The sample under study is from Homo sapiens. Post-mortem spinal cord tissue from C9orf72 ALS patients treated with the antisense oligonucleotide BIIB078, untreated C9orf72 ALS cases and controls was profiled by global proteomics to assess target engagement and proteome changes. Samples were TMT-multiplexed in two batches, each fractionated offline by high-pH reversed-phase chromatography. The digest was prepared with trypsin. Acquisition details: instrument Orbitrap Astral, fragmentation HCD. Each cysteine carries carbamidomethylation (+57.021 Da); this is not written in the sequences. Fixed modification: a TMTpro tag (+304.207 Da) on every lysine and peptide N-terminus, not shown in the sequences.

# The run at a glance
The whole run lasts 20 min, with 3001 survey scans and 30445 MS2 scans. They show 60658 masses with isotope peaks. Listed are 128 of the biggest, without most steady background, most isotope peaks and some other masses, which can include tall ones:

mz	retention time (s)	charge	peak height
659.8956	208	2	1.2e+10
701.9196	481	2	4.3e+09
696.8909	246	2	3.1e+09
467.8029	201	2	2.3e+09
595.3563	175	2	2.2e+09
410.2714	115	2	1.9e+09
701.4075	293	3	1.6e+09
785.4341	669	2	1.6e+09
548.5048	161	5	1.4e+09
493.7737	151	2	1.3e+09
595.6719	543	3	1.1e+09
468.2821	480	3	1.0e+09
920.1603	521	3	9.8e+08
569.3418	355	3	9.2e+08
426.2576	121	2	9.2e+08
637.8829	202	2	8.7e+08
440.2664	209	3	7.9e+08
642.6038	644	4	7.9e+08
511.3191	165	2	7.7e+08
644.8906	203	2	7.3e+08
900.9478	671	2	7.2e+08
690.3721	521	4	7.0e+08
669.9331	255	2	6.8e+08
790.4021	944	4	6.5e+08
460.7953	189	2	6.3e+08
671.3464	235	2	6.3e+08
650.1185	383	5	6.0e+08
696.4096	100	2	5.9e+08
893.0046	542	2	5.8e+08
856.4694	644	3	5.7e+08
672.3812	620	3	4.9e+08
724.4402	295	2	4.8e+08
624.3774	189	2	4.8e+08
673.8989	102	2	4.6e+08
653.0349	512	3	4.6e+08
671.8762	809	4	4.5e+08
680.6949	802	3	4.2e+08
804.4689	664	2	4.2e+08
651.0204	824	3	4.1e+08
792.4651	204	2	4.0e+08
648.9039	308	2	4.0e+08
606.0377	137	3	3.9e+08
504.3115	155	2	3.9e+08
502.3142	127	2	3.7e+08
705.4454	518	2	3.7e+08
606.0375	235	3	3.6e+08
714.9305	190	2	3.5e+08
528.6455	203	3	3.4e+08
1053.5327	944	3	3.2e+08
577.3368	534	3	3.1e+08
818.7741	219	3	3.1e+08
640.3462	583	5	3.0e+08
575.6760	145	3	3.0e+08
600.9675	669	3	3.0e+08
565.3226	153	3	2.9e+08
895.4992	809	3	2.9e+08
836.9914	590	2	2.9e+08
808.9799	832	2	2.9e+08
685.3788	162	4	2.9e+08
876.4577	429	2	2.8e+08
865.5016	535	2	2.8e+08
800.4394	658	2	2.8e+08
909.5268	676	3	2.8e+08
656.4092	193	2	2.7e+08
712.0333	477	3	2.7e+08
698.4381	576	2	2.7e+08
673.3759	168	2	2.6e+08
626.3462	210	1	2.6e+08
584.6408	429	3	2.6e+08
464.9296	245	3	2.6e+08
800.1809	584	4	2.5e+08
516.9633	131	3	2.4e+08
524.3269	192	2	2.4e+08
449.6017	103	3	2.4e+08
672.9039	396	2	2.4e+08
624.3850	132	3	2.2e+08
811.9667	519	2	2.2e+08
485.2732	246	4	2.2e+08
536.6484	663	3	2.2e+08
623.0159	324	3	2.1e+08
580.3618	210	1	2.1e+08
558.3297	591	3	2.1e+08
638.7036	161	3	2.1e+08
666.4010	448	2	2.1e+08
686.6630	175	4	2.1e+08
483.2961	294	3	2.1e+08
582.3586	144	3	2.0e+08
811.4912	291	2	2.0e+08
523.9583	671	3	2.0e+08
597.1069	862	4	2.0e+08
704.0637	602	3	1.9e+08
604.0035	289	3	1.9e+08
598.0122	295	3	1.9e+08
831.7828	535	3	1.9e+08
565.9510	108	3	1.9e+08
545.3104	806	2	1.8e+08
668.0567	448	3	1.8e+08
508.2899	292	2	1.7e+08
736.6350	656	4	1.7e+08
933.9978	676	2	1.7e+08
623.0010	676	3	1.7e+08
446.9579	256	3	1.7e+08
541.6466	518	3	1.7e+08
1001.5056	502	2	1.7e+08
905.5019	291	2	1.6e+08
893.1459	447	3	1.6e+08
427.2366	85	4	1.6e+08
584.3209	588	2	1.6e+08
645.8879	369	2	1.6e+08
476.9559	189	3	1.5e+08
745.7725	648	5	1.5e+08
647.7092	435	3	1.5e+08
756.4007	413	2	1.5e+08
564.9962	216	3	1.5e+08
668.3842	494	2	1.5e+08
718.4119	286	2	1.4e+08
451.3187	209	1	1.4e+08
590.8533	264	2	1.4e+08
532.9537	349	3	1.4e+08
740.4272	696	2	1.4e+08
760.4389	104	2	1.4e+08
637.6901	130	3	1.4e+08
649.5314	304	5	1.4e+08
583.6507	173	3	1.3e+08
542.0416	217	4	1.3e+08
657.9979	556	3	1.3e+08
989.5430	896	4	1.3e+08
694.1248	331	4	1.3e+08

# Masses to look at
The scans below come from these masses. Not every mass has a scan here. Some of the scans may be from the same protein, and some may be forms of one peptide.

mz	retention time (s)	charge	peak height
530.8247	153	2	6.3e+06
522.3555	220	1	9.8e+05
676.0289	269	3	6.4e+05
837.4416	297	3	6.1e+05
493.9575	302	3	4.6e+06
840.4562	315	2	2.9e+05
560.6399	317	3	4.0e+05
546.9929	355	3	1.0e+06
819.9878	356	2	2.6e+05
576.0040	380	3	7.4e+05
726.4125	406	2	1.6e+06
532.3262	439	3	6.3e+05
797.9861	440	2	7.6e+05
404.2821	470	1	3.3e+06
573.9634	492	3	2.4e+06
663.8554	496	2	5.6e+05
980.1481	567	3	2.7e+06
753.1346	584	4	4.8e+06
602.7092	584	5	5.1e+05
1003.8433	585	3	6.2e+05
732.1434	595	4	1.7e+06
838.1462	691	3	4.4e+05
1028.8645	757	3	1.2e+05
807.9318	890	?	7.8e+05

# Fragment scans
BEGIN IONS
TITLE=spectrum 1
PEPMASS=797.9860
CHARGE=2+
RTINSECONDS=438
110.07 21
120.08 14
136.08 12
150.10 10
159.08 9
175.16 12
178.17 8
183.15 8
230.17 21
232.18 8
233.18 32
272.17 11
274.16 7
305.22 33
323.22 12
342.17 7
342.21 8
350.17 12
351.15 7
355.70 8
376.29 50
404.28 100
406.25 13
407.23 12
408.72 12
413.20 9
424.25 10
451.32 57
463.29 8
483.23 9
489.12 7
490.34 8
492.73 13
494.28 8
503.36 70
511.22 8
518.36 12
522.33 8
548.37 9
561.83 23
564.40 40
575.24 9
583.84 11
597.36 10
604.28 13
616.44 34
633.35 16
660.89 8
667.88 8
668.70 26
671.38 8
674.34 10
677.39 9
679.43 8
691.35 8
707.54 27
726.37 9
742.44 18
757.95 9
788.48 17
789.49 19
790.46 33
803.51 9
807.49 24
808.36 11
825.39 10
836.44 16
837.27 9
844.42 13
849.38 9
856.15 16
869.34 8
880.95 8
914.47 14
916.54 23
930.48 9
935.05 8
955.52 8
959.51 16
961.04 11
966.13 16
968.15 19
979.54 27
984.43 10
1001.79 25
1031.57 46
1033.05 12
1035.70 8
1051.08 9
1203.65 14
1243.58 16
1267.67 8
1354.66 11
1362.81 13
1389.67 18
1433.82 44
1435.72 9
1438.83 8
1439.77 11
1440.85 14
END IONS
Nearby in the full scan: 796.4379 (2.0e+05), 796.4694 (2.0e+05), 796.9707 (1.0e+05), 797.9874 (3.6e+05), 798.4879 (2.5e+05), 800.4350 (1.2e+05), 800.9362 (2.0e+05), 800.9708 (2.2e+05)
Best candidate: VVLGDQDLK, very strong, 99%
From: Factor VII-activating protease (HABP2, Q14520)
Marked peaks:
404.28	b1
503.36	b2
451.32	y1
376.29	a1
1031.57	b7
564.40	y2
616.44	b3
305.22	intact tag
790.46	y4-NH3
979.54	y6
807.49	y4
916.54	b6
789.49	precursor-NH3^2+
788.48	b5
679.43	y3

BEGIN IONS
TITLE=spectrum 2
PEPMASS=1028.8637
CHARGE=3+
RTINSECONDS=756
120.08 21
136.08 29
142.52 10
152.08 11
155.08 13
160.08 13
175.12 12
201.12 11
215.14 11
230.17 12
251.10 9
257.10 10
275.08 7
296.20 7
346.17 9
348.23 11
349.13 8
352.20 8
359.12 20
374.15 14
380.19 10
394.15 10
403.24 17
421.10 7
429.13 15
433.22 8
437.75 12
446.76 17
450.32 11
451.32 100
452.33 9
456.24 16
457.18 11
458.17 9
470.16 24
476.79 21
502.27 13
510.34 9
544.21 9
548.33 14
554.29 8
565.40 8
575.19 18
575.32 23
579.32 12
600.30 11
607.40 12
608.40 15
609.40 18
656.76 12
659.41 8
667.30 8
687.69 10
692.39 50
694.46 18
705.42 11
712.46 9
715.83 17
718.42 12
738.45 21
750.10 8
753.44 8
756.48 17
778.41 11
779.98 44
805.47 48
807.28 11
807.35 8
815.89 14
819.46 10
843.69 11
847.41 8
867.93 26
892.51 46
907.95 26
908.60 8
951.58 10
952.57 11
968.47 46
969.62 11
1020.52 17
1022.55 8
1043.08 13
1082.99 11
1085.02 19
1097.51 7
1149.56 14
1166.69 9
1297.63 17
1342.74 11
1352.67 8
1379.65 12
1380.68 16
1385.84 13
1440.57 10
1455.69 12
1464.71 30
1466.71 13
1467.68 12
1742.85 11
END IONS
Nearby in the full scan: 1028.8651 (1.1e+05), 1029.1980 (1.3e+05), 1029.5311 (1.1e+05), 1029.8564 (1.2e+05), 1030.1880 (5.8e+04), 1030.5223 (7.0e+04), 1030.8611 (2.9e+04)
Best candidate: SSNVLSEDQDSYLCNVTLFR[Deamidated]K, weak, 40%; alternatively something else, weak, 60%
From: V-type proton ATPase subunit C 1 (ATP6V1C1, P21283), if the peptide is right
Marked peaks:
451.32	y1
692.39	b4
805.47	b5
892.51	b6
136.08	imm Y
738.45	y3-NH3
476.79	y5-NH3^2+
120.08	imm F
359.12	DQD internal
608.40	y2
374.15	CNV internal
1466.71	b11
1379.65	b10
969.62	y5
1742.85	b13
1342.74	y8
952.57	y5-NH3
951.58	y5-H2O

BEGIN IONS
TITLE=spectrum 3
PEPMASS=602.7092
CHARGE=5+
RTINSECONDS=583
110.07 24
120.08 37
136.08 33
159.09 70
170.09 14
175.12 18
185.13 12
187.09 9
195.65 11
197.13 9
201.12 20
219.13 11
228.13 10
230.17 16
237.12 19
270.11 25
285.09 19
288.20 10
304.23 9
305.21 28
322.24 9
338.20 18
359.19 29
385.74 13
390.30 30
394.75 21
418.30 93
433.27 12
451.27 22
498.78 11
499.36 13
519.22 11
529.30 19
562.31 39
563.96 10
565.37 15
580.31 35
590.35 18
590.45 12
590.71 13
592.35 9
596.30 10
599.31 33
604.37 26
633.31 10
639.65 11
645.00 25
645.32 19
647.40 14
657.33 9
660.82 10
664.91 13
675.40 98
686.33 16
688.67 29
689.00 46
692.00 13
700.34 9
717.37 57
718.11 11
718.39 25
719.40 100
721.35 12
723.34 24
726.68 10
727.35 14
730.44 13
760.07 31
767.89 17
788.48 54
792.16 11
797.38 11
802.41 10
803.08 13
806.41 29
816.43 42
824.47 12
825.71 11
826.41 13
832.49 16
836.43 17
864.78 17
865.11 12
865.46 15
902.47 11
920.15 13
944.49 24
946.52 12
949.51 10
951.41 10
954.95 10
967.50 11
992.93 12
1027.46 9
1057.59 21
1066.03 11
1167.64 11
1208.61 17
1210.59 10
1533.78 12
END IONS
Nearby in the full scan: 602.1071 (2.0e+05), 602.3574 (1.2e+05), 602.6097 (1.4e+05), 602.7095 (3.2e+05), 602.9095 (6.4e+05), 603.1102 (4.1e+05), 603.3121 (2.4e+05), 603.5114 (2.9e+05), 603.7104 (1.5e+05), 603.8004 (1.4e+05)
Best candidate: IWDLNMENRPVETYQVHEYLR, very strong, 99%
From: Serine/threonine-protein phosphatase 2A 55 kDa regulatory subunit B alpha isoform (PPP2R2A, P63151)
Marked peaks:
719.40	b3
418.30	b1
159.09	imm W
717.37	y5
689.00	y16^3+ iso1
816.43	y6
580.31	y4
136.08	imm Y
599.31	precursor-NH3^5+
390.30	a1
359.19	y5^2+
688.67	y16^3+
305.21	intact tag
604.37	b2
645.00	y15^3+
110.07	imm H
944.49	y7
451.27	y3
175.12	y1
836.43	y13-H2O^2+
1208.61	y9
832.49	b4
946.52	b5
1533.78	y12
902.47	y14^2+
726.68	y17^3+
596.30	y9-NH3^2+
288.20	y2
563.96	y13^3+
228.13	LN internal
660.82	y10-NH3^2+
197.13	PV internal
700.34	y5-NH3

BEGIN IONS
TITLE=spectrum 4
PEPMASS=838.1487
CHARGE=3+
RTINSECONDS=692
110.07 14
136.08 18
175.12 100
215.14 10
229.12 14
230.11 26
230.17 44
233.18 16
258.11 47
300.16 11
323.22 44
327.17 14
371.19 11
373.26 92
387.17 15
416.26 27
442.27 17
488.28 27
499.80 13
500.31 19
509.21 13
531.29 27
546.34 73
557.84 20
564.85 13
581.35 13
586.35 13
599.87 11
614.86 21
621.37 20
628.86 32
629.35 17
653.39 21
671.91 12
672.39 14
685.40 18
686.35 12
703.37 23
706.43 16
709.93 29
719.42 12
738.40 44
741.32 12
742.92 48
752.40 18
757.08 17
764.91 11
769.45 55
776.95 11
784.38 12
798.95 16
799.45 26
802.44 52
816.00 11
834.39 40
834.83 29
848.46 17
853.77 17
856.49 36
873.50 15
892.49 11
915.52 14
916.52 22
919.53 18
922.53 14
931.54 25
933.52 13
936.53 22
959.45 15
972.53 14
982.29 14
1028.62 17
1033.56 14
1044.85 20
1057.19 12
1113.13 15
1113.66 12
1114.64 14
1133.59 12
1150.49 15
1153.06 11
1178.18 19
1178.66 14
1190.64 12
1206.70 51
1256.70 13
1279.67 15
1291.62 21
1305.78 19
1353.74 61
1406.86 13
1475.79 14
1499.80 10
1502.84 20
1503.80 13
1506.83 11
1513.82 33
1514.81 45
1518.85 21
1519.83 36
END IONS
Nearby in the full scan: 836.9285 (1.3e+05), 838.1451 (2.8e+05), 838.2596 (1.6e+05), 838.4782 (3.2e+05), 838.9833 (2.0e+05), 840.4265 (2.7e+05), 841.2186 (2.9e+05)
Best candidate: FKDEQIDILVATDVAAR, very strong, 99%
From: Probable ATP-dependent RNA helicase DDX27 (DDX27, Q96GQ7)
Marked peaks:
175.12	y1
802.44	y8
742.92	b7^2+
1514.81	y14 iso1
1513.82	y14
628.86	b5^2+
531.29	y5
416.26	y4
799.45	b8^2+
703.37	y7
500.31	b3^2+
685.40	b6^2+
1028.62	y10
915.52	y9
1256.70	b5
686.35	y7-NH3
371.19	EQI internal

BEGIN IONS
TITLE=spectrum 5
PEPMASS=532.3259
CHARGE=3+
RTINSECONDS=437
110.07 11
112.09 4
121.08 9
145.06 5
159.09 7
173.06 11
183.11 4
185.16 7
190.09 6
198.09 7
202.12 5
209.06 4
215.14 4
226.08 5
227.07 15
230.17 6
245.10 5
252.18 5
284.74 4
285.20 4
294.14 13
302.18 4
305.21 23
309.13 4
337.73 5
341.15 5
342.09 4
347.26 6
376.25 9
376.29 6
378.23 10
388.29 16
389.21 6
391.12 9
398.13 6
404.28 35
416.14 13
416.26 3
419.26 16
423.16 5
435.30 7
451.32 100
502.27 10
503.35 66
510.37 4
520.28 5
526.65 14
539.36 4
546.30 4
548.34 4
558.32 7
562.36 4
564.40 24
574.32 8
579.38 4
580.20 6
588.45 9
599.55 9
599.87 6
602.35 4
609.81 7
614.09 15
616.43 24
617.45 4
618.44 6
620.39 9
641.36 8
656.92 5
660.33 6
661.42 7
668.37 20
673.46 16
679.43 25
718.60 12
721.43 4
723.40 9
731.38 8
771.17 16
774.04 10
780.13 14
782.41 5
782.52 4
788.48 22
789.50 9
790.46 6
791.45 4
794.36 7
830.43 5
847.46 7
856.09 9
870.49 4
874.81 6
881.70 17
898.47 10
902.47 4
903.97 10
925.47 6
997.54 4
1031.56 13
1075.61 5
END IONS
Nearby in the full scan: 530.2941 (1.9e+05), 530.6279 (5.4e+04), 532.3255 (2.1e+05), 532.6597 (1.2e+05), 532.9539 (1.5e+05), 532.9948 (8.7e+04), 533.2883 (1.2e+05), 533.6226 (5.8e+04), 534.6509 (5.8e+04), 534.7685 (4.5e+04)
The same neutral mass as scan 1, at another charge and at about the same time. The peaks in common include that scan's b1, b2, b3, b5, b7, y1, y2 and y3.
Best candidate: VVLGDQDLK, very strong, 99%
From: Factor VII-activating protease (HABP2, Q14520)
Marked peaks:
451.32	y1
503.35	b2
404.28	b1
679.43	y3
616.43	b3
564.40	y2
305.21	intact tag
788.48	b5
673.46	b4
526.65	precursor-NH3^3+
416.14	GDQD internal
1031.56	b7
588.45	a3
661.42	y3-H2O
376.29	a1
790.46	y4-NH3

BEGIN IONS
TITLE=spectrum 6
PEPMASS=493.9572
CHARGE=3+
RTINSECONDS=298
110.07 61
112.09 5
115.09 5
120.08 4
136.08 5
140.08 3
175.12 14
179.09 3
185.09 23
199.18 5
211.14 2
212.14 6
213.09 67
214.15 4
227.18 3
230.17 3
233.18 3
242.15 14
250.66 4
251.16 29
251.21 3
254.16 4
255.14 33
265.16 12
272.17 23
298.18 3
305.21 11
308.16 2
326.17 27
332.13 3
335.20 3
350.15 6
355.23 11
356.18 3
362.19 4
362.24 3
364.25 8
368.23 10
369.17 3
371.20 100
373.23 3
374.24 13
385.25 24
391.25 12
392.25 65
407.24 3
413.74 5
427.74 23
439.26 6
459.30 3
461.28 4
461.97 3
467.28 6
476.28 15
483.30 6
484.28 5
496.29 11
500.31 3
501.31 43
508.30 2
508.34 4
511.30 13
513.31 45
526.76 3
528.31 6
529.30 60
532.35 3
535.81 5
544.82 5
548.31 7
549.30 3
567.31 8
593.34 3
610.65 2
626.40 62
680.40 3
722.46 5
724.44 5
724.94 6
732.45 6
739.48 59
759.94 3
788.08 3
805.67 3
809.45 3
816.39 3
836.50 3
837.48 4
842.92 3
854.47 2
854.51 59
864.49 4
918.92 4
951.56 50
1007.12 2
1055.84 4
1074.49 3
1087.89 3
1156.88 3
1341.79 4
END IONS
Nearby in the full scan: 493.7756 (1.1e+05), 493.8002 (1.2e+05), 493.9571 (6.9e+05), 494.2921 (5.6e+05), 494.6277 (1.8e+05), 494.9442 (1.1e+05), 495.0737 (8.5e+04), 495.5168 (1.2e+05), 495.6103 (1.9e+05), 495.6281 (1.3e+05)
Best candidate: SHPDLLQLPR, very strong, 99%
From: Inverted formin-2 (INF2, Q27J81)
Marked peaks:
371.20	b4^2+
213.09	PD internal
392.25	b1
626.40	y5
110.07	imm H
529.30	b2
854.51	y7
739.48	y6
951.56	y8
513.31	y4
501.31	a2
255.14	y2-NH3
326.17	PDL internal
385.25	y3
185.09	PD-CO internal
272.17	y2
427.74	b5^2+
476.28	y8^2+
242.15	LQ internal
175.12	y1
511.30	b2-H2O
265.16	b2^2+
496.29	y4-NH3
305.21	intact tag
355.23	LLQ internal
368.23	y3-NH3
567.31	PDLLQ internal
364.25	a1
548.31	b7^2+
467.28	y8-H2O^2+
439.26	PDLL internal
484.28	b6^2+
535.81	y9-H2O^2+
199.18	LL-CO internal
112.09	imm R-NH3
722.46	y6-NH3
544.82	y9^2+
837.48	y7-NH3
254.16	y2-H2O
214.15	LQ-CO internal
362.19	b4-H2O^2+
227.18	LL internal
836.50	y7-H2O
680.40	PDLLQL internal
854.47	b5
211.14	LP internal

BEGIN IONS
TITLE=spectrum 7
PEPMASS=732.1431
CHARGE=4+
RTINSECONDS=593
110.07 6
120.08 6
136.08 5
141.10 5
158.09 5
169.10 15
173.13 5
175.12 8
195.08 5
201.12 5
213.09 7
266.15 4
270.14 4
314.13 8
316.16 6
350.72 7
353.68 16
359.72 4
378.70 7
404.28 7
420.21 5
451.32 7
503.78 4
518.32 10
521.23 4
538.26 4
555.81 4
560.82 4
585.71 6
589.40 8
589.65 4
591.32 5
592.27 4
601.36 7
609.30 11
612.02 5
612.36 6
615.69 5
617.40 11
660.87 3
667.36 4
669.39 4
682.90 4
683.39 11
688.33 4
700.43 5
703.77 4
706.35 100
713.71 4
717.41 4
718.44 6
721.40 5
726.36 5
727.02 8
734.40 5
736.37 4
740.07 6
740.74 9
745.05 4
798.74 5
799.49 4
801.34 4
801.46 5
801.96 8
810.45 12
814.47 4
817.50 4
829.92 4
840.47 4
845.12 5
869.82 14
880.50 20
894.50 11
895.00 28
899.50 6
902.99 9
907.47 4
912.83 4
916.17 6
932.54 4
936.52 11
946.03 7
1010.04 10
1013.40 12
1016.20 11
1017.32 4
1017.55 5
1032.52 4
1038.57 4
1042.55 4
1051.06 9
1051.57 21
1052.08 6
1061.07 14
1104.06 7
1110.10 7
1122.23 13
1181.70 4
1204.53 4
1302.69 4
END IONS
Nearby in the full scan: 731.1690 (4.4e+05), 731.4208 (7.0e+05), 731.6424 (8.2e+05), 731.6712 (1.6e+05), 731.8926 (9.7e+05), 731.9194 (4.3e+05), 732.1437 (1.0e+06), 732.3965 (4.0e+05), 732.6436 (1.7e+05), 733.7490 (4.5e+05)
Best candidate: VNVTVDYIRPASPATETVPAFSER isolated at M+2, very strong, 99%
From: Staphylococcal nuclease domain-containing protein 1 (SND1, Q7KZF4)
Marked peaks:
706.35	y6
895.00	b14^2+ iso1
1051.57	b17-NH3^2+
353.68	y6^2+
810.45	b12^2+
609.30	y5
683.39	b9^2+ iso1
617.40	b3
894.50	b14^2+
936.52	b15-NH3^2+
518.32	b2
1051.06	b17-H2O^2+
175.12	y1
589.40	a3
801.96	b12-NH3^2+
404.28	b1
316.16	PAF internal
718.44	b4
120.08	imm F
700.43	b4-H2O
158.09	y1-NH3
136.08	imm Y
801.46	b12-H2O^2+
592.27	y5-NH3
538.26	y4
682.90	b9^2+
817.50	b5
521.23	y4-NH3
932.54	b6
799.49	b5-H2O
688.33	y6-H2O
270.14	PAT internal

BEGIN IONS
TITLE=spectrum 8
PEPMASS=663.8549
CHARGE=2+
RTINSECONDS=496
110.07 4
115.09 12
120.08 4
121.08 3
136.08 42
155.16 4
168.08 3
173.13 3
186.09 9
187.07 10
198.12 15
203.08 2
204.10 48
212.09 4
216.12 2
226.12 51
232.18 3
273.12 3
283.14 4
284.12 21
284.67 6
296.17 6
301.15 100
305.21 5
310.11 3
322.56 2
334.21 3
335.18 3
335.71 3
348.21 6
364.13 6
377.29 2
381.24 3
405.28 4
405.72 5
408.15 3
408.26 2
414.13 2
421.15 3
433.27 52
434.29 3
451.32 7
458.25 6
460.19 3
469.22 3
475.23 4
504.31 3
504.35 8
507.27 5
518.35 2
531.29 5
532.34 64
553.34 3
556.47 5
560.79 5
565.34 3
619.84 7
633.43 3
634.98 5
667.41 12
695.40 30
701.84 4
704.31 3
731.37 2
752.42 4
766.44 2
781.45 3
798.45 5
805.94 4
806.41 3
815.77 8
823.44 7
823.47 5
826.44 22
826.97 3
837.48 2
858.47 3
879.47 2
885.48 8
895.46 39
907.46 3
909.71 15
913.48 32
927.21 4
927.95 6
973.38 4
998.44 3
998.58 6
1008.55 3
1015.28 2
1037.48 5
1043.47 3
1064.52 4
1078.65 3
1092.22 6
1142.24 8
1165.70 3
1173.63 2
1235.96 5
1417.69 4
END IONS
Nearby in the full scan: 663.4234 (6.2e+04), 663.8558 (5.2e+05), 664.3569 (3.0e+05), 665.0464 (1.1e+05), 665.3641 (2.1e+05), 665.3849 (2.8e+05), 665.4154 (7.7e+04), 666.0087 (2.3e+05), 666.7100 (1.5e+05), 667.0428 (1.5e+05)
Best candidate: QVYMSLPQG, very strong, 99%
From: Glutamine synthetase (GLUL, P15104)
Marked peaks:
301.15	y3
532.34	b2
433.27	b1
226.12	PQ internal
204.10	y2
136.08	imm Y
895.46	b5-H2O
913.48	b5
695.40	b3
826.44	b4
284.12	y3-NH3
198.12	PQ-CO internal
667.41	a3
187.07	y2-NH3
186.09	y2-H2O
885.48	a5
504.35	a2
798.45	a4
305.21	intact tag
283.14	y3-H2O
405.28	a1
1008.55	b6-H2O

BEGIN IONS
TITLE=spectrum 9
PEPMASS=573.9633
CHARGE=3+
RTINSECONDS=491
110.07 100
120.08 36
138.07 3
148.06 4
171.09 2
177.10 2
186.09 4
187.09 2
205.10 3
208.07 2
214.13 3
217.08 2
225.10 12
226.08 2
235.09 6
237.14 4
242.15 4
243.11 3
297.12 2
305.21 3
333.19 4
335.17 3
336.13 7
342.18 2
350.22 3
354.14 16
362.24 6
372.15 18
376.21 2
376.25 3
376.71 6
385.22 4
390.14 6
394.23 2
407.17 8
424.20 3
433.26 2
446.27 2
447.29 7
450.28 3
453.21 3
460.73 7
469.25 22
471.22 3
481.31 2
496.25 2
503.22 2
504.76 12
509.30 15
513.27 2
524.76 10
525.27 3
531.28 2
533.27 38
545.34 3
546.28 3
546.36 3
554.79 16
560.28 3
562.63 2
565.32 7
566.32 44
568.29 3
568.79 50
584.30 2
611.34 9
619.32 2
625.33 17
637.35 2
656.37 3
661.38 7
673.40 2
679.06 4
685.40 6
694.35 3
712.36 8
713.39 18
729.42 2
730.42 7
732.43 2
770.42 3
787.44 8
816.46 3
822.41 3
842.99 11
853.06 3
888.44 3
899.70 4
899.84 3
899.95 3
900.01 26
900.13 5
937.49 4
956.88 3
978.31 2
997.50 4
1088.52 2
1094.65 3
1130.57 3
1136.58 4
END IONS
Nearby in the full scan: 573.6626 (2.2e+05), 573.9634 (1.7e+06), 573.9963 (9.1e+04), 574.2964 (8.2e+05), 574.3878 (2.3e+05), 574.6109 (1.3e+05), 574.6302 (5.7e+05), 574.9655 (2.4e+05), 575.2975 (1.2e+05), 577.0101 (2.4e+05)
Best candidate: none found

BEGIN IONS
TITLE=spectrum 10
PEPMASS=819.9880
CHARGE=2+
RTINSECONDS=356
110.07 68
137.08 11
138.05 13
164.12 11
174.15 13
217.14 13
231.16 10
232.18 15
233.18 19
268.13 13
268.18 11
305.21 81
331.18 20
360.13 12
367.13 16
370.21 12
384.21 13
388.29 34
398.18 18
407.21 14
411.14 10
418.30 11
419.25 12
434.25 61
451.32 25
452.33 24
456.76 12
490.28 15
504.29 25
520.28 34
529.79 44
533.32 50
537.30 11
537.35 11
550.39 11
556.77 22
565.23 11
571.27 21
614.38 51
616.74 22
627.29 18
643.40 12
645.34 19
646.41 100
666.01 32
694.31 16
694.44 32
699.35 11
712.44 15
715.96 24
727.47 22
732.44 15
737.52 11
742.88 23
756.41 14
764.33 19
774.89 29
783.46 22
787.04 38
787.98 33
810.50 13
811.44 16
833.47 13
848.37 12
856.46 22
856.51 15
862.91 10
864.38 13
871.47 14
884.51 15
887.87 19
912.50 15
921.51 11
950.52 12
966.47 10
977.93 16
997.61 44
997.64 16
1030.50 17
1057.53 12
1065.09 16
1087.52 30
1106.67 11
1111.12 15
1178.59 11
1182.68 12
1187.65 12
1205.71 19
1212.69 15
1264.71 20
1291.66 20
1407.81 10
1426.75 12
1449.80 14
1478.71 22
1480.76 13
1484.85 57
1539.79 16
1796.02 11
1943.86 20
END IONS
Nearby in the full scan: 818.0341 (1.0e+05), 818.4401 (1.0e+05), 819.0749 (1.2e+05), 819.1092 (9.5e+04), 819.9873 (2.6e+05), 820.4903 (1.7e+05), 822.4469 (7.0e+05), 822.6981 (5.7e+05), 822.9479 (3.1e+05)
Best candidate: EVLHELYK, very strong, 99%
From: V-type proton ATPase subunit C 1 (ATP6V1C1, P21283)
Marked peaks:
646.41	b3
305.21	intact tag
110.07	imm H
434.25	b1
614.38	y2
533.32	b2
504.29	b6-H2O^2+
451.32	y1
783.46	b4
727.47	y3
1205.71	y7
912.50	b5
884.51	a5
856.51	y4
456.76	b5^2+
1106.67	y6

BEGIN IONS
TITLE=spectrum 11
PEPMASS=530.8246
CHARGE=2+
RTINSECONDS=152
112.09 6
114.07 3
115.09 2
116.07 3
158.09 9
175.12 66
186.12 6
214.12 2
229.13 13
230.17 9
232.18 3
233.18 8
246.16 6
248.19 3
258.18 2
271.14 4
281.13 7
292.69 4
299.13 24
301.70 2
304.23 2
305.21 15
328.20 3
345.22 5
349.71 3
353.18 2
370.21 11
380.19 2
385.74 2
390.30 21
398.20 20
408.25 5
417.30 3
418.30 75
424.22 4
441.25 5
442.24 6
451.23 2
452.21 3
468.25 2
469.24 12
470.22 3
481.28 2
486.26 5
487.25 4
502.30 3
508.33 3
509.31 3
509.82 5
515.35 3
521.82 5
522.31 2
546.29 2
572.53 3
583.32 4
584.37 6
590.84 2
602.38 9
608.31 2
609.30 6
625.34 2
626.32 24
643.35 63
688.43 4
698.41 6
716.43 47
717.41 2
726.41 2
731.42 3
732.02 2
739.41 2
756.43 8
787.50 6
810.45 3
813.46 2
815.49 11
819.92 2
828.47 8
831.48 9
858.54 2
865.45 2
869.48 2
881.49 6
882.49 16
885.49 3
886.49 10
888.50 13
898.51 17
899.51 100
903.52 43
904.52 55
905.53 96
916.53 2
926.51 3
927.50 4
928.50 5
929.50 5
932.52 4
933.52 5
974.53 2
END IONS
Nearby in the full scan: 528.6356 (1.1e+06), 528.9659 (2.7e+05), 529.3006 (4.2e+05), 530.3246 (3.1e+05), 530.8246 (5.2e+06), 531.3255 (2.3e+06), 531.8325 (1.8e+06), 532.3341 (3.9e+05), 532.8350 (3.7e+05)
Best candidate: LPSNVAR, very strong, 99%
From: Inverted formin-2 (INF2, Q27J81)
Marked peaks:
418.30	b1
175.12	y1
643.35	y6
716.43	b4
299.13	PSN internal
626.32	y6-NH3
390.30	a1
398.20	PSNV internal
305.21	intact tag
229.13	y2-NH3
469.24	PSNVA internal
815.49	b5
158.09	y1-NH3
602.38	b3
281.13	PSN-H2O internal
442.24	y4-NH3
112.09	imm R-NH3
246.16	y2
584.37	b3-H2O
698.41	b4-H2O
787.50	a5
345.22	y3
521.82	precursor-H2O^2+
688.43	a4
328.20	y3-NH3
515.35	b2
546.29	y5
625.34	y6-H2O
522.31	precursor-NH3^2+

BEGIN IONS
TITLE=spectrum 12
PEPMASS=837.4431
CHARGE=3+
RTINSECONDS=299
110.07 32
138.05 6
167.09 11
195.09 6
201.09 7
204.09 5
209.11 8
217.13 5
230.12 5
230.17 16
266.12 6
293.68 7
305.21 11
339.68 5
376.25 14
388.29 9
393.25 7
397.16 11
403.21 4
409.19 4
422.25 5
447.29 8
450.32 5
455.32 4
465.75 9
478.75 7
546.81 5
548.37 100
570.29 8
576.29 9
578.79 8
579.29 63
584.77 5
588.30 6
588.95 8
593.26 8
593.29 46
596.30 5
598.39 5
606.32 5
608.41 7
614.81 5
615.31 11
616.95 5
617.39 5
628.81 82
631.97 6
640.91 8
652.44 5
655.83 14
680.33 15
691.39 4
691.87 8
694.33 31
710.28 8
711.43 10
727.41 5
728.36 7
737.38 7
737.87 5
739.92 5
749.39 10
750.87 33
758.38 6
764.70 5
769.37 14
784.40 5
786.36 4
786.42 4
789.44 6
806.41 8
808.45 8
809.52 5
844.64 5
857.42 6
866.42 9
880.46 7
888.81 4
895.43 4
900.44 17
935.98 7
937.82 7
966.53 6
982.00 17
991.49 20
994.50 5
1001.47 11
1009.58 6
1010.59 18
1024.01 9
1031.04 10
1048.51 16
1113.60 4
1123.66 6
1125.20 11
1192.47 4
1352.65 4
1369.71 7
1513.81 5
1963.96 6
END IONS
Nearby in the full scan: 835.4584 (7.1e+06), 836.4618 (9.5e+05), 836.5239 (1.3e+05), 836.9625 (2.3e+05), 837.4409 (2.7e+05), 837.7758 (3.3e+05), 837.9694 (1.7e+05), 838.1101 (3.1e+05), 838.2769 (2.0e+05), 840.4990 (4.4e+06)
Best candidate: AACAAGGQGHAMIVEAYPK, very strong, 99%
From: Trifunctional enzyme subunit beta, mitochondrial (HADHB, P55084)
Marked peaks:
548.37	y2
628.81	b11^2+
593.29	b10^2+
750.87	b13^2+
110.07	imm H
694.33	b12^2+
991.49	b8
1010.59	y6
900.44	b16^2+
1048.51	b9
376.25	b1
397.16	GHAM internal
305.21	intact tag
711.43	y3
749.39	b5
1024.01	y17-NH3^2+
806.41	b6
447.29	b2
266.12	GHA internal
1123.66	y7
584.77	b10-NH3^2+

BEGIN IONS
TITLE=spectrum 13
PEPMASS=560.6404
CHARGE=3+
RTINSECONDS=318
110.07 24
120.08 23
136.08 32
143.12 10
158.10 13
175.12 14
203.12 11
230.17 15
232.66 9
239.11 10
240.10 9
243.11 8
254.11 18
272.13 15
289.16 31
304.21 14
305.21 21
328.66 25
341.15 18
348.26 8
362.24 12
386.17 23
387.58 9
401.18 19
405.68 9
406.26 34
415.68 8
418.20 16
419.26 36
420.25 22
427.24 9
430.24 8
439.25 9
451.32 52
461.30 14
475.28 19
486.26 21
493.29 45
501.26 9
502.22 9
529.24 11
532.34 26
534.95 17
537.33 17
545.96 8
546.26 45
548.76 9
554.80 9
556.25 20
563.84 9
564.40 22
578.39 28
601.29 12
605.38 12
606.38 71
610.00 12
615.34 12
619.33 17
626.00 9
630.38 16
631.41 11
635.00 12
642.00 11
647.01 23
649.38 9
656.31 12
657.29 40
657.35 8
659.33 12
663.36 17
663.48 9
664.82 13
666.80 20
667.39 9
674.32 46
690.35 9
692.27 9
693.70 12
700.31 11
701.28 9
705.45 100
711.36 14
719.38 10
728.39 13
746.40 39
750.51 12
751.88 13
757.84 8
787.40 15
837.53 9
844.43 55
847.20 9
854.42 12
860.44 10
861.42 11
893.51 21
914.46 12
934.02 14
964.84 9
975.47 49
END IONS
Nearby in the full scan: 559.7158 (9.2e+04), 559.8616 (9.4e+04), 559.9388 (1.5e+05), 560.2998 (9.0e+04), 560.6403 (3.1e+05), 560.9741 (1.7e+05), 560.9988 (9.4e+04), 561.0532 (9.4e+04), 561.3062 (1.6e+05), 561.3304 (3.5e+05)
Best candidate: STLVMGIQQENR, very strong, 98%
From: FGFR1 oncogene partner 2 (FGFR1OP2, Q9NVK5)
Marked peaks:
705.45	b4
606.38	b3
844.43	y7
975.47	y8
674.32	y5
546.26	y4
493.29	b2
657.29	y5-NH3
289.16	y2
578.39	a3
328.66	y5-H2O^2+
305.21	intact tag
893.51	b6
475.28	b2-H2O
401.18	y3-NH3
418.20	y3
272.13	y2-NH3
787.40	y6
175.12	y1
158.10	y1-NH3
656.31	y5-H2O
529.24	y4-NH3

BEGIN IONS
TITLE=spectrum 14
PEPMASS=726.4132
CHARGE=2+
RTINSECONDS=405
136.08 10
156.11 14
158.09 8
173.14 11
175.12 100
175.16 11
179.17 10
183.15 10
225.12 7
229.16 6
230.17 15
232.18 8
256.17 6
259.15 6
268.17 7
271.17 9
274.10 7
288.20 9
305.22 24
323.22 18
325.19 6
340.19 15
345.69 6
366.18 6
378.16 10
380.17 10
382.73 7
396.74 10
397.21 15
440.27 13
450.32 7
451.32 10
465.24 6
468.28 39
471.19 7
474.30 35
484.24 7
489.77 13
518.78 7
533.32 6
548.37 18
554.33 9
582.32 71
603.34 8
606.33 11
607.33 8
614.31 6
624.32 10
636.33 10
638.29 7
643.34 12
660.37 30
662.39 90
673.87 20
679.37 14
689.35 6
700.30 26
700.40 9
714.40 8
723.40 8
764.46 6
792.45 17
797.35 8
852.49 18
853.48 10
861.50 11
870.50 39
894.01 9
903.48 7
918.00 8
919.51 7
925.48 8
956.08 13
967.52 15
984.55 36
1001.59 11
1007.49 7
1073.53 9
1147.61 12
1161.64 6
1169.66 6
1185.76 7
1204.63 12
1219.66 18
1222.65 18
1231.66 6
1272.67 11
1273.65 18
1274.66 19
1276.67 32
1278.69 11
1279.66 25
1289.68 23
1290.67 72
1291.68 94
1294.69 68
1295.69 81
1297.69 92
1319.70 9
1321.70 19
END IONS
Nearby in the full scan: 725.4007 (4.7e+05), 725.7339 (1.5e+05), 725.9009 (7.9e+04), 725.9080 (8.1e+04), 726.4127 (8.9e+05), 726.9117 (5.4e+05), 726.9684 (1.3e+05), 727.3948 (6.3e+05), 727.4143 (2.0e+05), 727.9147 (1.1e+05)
Best candidate: YNPIGESVLR, very strong, 99%
From: AMP deaminase 2 (AMPD2, Q01433)
Marked peaks:
175.12	y1
582.32	b2
468.28	b1
870.50	y8
984.55	y9
474.30	y4
660.37	y6
305.22	intact tag
852.49	y8-H2O
792.45	b4
397.21	PIGE internal
967.52	y9-NH3
679.37	b3
643.34	y6-NH3
853.48	y8-NH3
136.08	imm Y
288.20	y2
271.17	y2-NH3
554.33	a2
158.09	y1-NH3
603.34	y5
484.24	PIGES internal
268.17	PIG internal
274.10	GES internal
764.46	a4

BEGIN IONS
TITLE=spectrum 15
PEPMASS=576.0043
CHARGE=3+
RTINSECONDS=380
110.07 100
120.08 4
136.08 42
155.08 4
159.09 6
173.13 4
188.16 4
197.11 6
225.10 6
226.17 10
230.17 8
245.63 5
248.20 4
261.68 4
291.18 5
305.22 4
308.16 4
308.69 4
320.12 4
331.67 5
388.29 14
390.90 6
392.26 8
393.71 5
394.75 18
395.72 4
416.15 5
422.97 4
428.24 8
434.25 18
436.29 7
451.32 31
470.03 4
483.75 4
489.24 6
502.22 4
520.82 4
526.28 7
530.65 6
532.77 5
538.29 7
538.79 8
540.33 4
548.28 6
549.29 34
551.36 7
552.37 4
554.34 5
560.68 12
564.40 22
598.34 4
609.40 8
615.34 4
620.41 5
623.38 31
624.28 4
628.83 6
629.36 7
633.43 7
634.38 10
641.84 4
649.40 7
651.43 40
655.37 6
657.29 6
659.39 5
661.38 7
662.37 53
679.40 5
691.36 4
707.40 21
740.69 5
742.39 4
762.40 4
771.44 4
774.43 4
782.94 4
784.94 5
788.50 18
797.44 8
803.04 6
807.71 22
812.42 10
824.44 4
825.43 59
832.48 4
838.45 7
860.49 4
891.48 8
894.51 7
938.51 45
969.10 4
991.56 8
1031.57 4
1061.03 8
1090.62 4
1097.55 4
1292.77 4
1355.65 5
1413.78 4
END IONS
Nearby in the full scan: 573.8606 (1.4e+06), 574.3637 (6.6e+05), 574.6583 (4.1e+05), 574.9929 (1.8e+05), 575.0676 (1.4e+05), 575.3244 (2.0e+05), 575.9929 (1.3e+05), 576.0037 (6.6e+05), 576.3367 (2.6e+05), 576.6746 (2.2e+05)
Best candidate: EDLYLHSLK, very strong, 99%
From: Transcobalamin-2 (TCN2, P20062)
Marked peaks:
110.07	imm H
825.43	b4
662.37	b3
938.51	b5
136.08	imm Y
651.43	y3
549.29	b2
451.32	y1
564.40	y2
394.75	y4^2+
434.25	b1
788.50	y4
634.38	a3
226.17	y1^2+
797.44	a4
538.79	b6^2+ iso1
633.43	y3-H2O
538.29	b6^2+
225.10	HS internal
197.11	HS-CO internal
1292.77	y8
305.22	intact tag

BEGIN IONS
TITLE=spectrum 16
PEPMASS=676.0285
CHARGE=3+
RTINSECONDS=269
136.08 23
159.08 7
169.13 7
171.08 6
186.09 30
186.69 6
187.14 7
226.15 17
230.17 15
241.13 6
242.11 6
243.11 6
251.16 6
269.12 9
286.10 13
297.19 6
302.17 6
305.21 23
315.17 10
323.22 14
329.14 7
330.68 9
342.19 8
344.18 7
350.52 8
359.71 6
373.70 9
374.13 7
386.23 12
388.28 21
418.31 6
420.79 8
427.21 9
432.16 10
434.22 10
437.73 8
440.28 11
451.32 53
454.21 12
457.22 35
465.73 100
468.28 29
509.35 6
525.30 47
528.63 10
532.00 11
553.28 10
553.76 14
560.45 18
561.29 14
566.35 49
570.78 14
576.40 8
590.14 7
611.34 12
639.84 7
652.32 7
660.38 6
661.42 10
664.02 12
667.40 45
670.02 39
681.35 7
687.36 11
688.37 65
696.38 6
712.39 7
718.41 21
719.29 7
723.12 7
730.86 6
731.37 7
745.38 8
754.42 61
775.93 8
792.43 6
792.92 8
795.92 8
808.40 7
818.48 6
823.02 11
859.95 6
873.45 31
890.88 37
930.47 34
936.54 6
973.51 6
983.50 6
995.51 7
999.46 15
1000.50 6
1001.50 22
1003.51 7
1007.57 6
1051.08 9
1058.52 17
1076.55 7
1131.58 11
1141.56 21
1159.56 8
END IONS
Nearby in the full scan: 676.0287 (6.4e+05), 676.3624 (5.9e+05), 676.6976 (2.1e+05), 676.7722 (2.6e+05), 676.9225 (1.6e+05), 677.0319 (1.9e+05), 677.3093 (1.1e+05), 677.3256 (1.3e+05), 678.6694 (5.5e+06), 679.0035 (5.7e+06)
Best candidate: YGYGQGAGTLSTDK, very strong, 99%
From: Cysteine and glycine-rich protein 1 (CSRP1, P21291)
Marked peaks:
688.37	b3
754.42	y4
451.32	y1
566.35	y2
525.30	b2
667.40	y3
670.02	precursor-H2O^3+
930.47	b6
873.45	b5
186.09	GAG internal
468.28	b1
305.21	intact tag
136.08	imm Y
1001.50	b7
1141.56	b9-H2O
1058.52	b8
1131.58	a9
440.28	a1
1159.56	b9
745.38	b4
983.50	b7-H2O
660.38	a3
973.51	a7
1007.57	y7-H2O
243.11	GQG internal
302.17	TLS internal

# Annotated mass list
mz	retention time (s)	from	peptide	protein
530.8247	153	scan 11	LPSNVAR	INF2
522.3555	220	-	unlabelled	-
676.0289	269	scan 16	YGYGQGAGTLSTDK	CSRP1
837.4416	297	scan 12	AACAAGGQGHAMIVEAYPK	HADHB
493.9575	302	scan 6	SHPDLLQLPR	INF2
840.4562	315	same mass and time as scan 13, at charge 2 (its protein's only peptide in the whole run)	STLVMGIQQENR	FGFR1OP2 (rests on one peptide)
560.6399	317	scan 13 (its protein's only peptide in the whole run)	STLVMGIQQENR	FGFR1OP2 (rests on one peptide)
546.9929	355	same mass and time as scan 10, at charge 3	EVLHELYK	ATP6V1C1
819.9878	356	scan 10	EVLHELYK	ATP6V1C1
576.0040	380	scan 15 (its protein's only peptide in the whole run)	EDLYLHSLK	TCN2 (rests on one peptide)
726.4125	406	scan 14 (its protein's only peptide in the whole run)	YNPIGESVLR	AMPD2 (rests on one peptide)
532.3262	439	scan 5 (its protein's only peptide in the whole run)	VVLGDQDLK	HABP2 (rests on one peptide)
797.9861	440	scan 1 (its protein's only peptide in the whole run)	VVLGDQDLK	HABP2 (rests on one peptide)
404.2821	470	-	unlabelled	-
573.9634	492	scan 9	unlabelled	-
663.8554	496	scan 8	QVYMSLPQG	GLUL
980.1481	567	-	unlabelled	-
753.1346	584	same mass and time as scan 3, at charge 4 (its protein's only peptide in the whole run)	IWDLNMENRPVETYQVHEYLR	PPP2R2A (rests on one peptide)
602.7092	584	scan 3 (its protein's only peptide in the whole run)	IWDLNMENRPVETYQVHEYLR	PPP2R2A (rests on one peptide)
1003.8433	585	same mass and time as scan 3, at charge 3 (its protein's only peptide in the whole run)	IWDLNMENRPVETYQVHEYLR	PPP2R2A (rests on one peptide)
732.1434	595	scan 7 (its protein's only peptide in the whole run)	VNVTVDYIRPASPATETVPAFSER isolated at M+2	SND1 (rests on one peptide)
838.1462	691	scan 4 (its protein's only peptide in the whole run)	FKDEQIDILVATDVAAR	DDX27 (rests on one peptide)
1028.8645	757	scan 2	SSNVLSEDQDSYLCNVTLFR[Deamidated]K (only a guess)	ATP6V1C1, if the peptide is right
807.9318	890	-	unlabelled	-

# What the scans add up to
- Scans 6 and 11: 2 peptides of Inverted formin-2 (INF2, Q27J81). These scans cover residues 572-578 and 811-820 of its 1249 residues.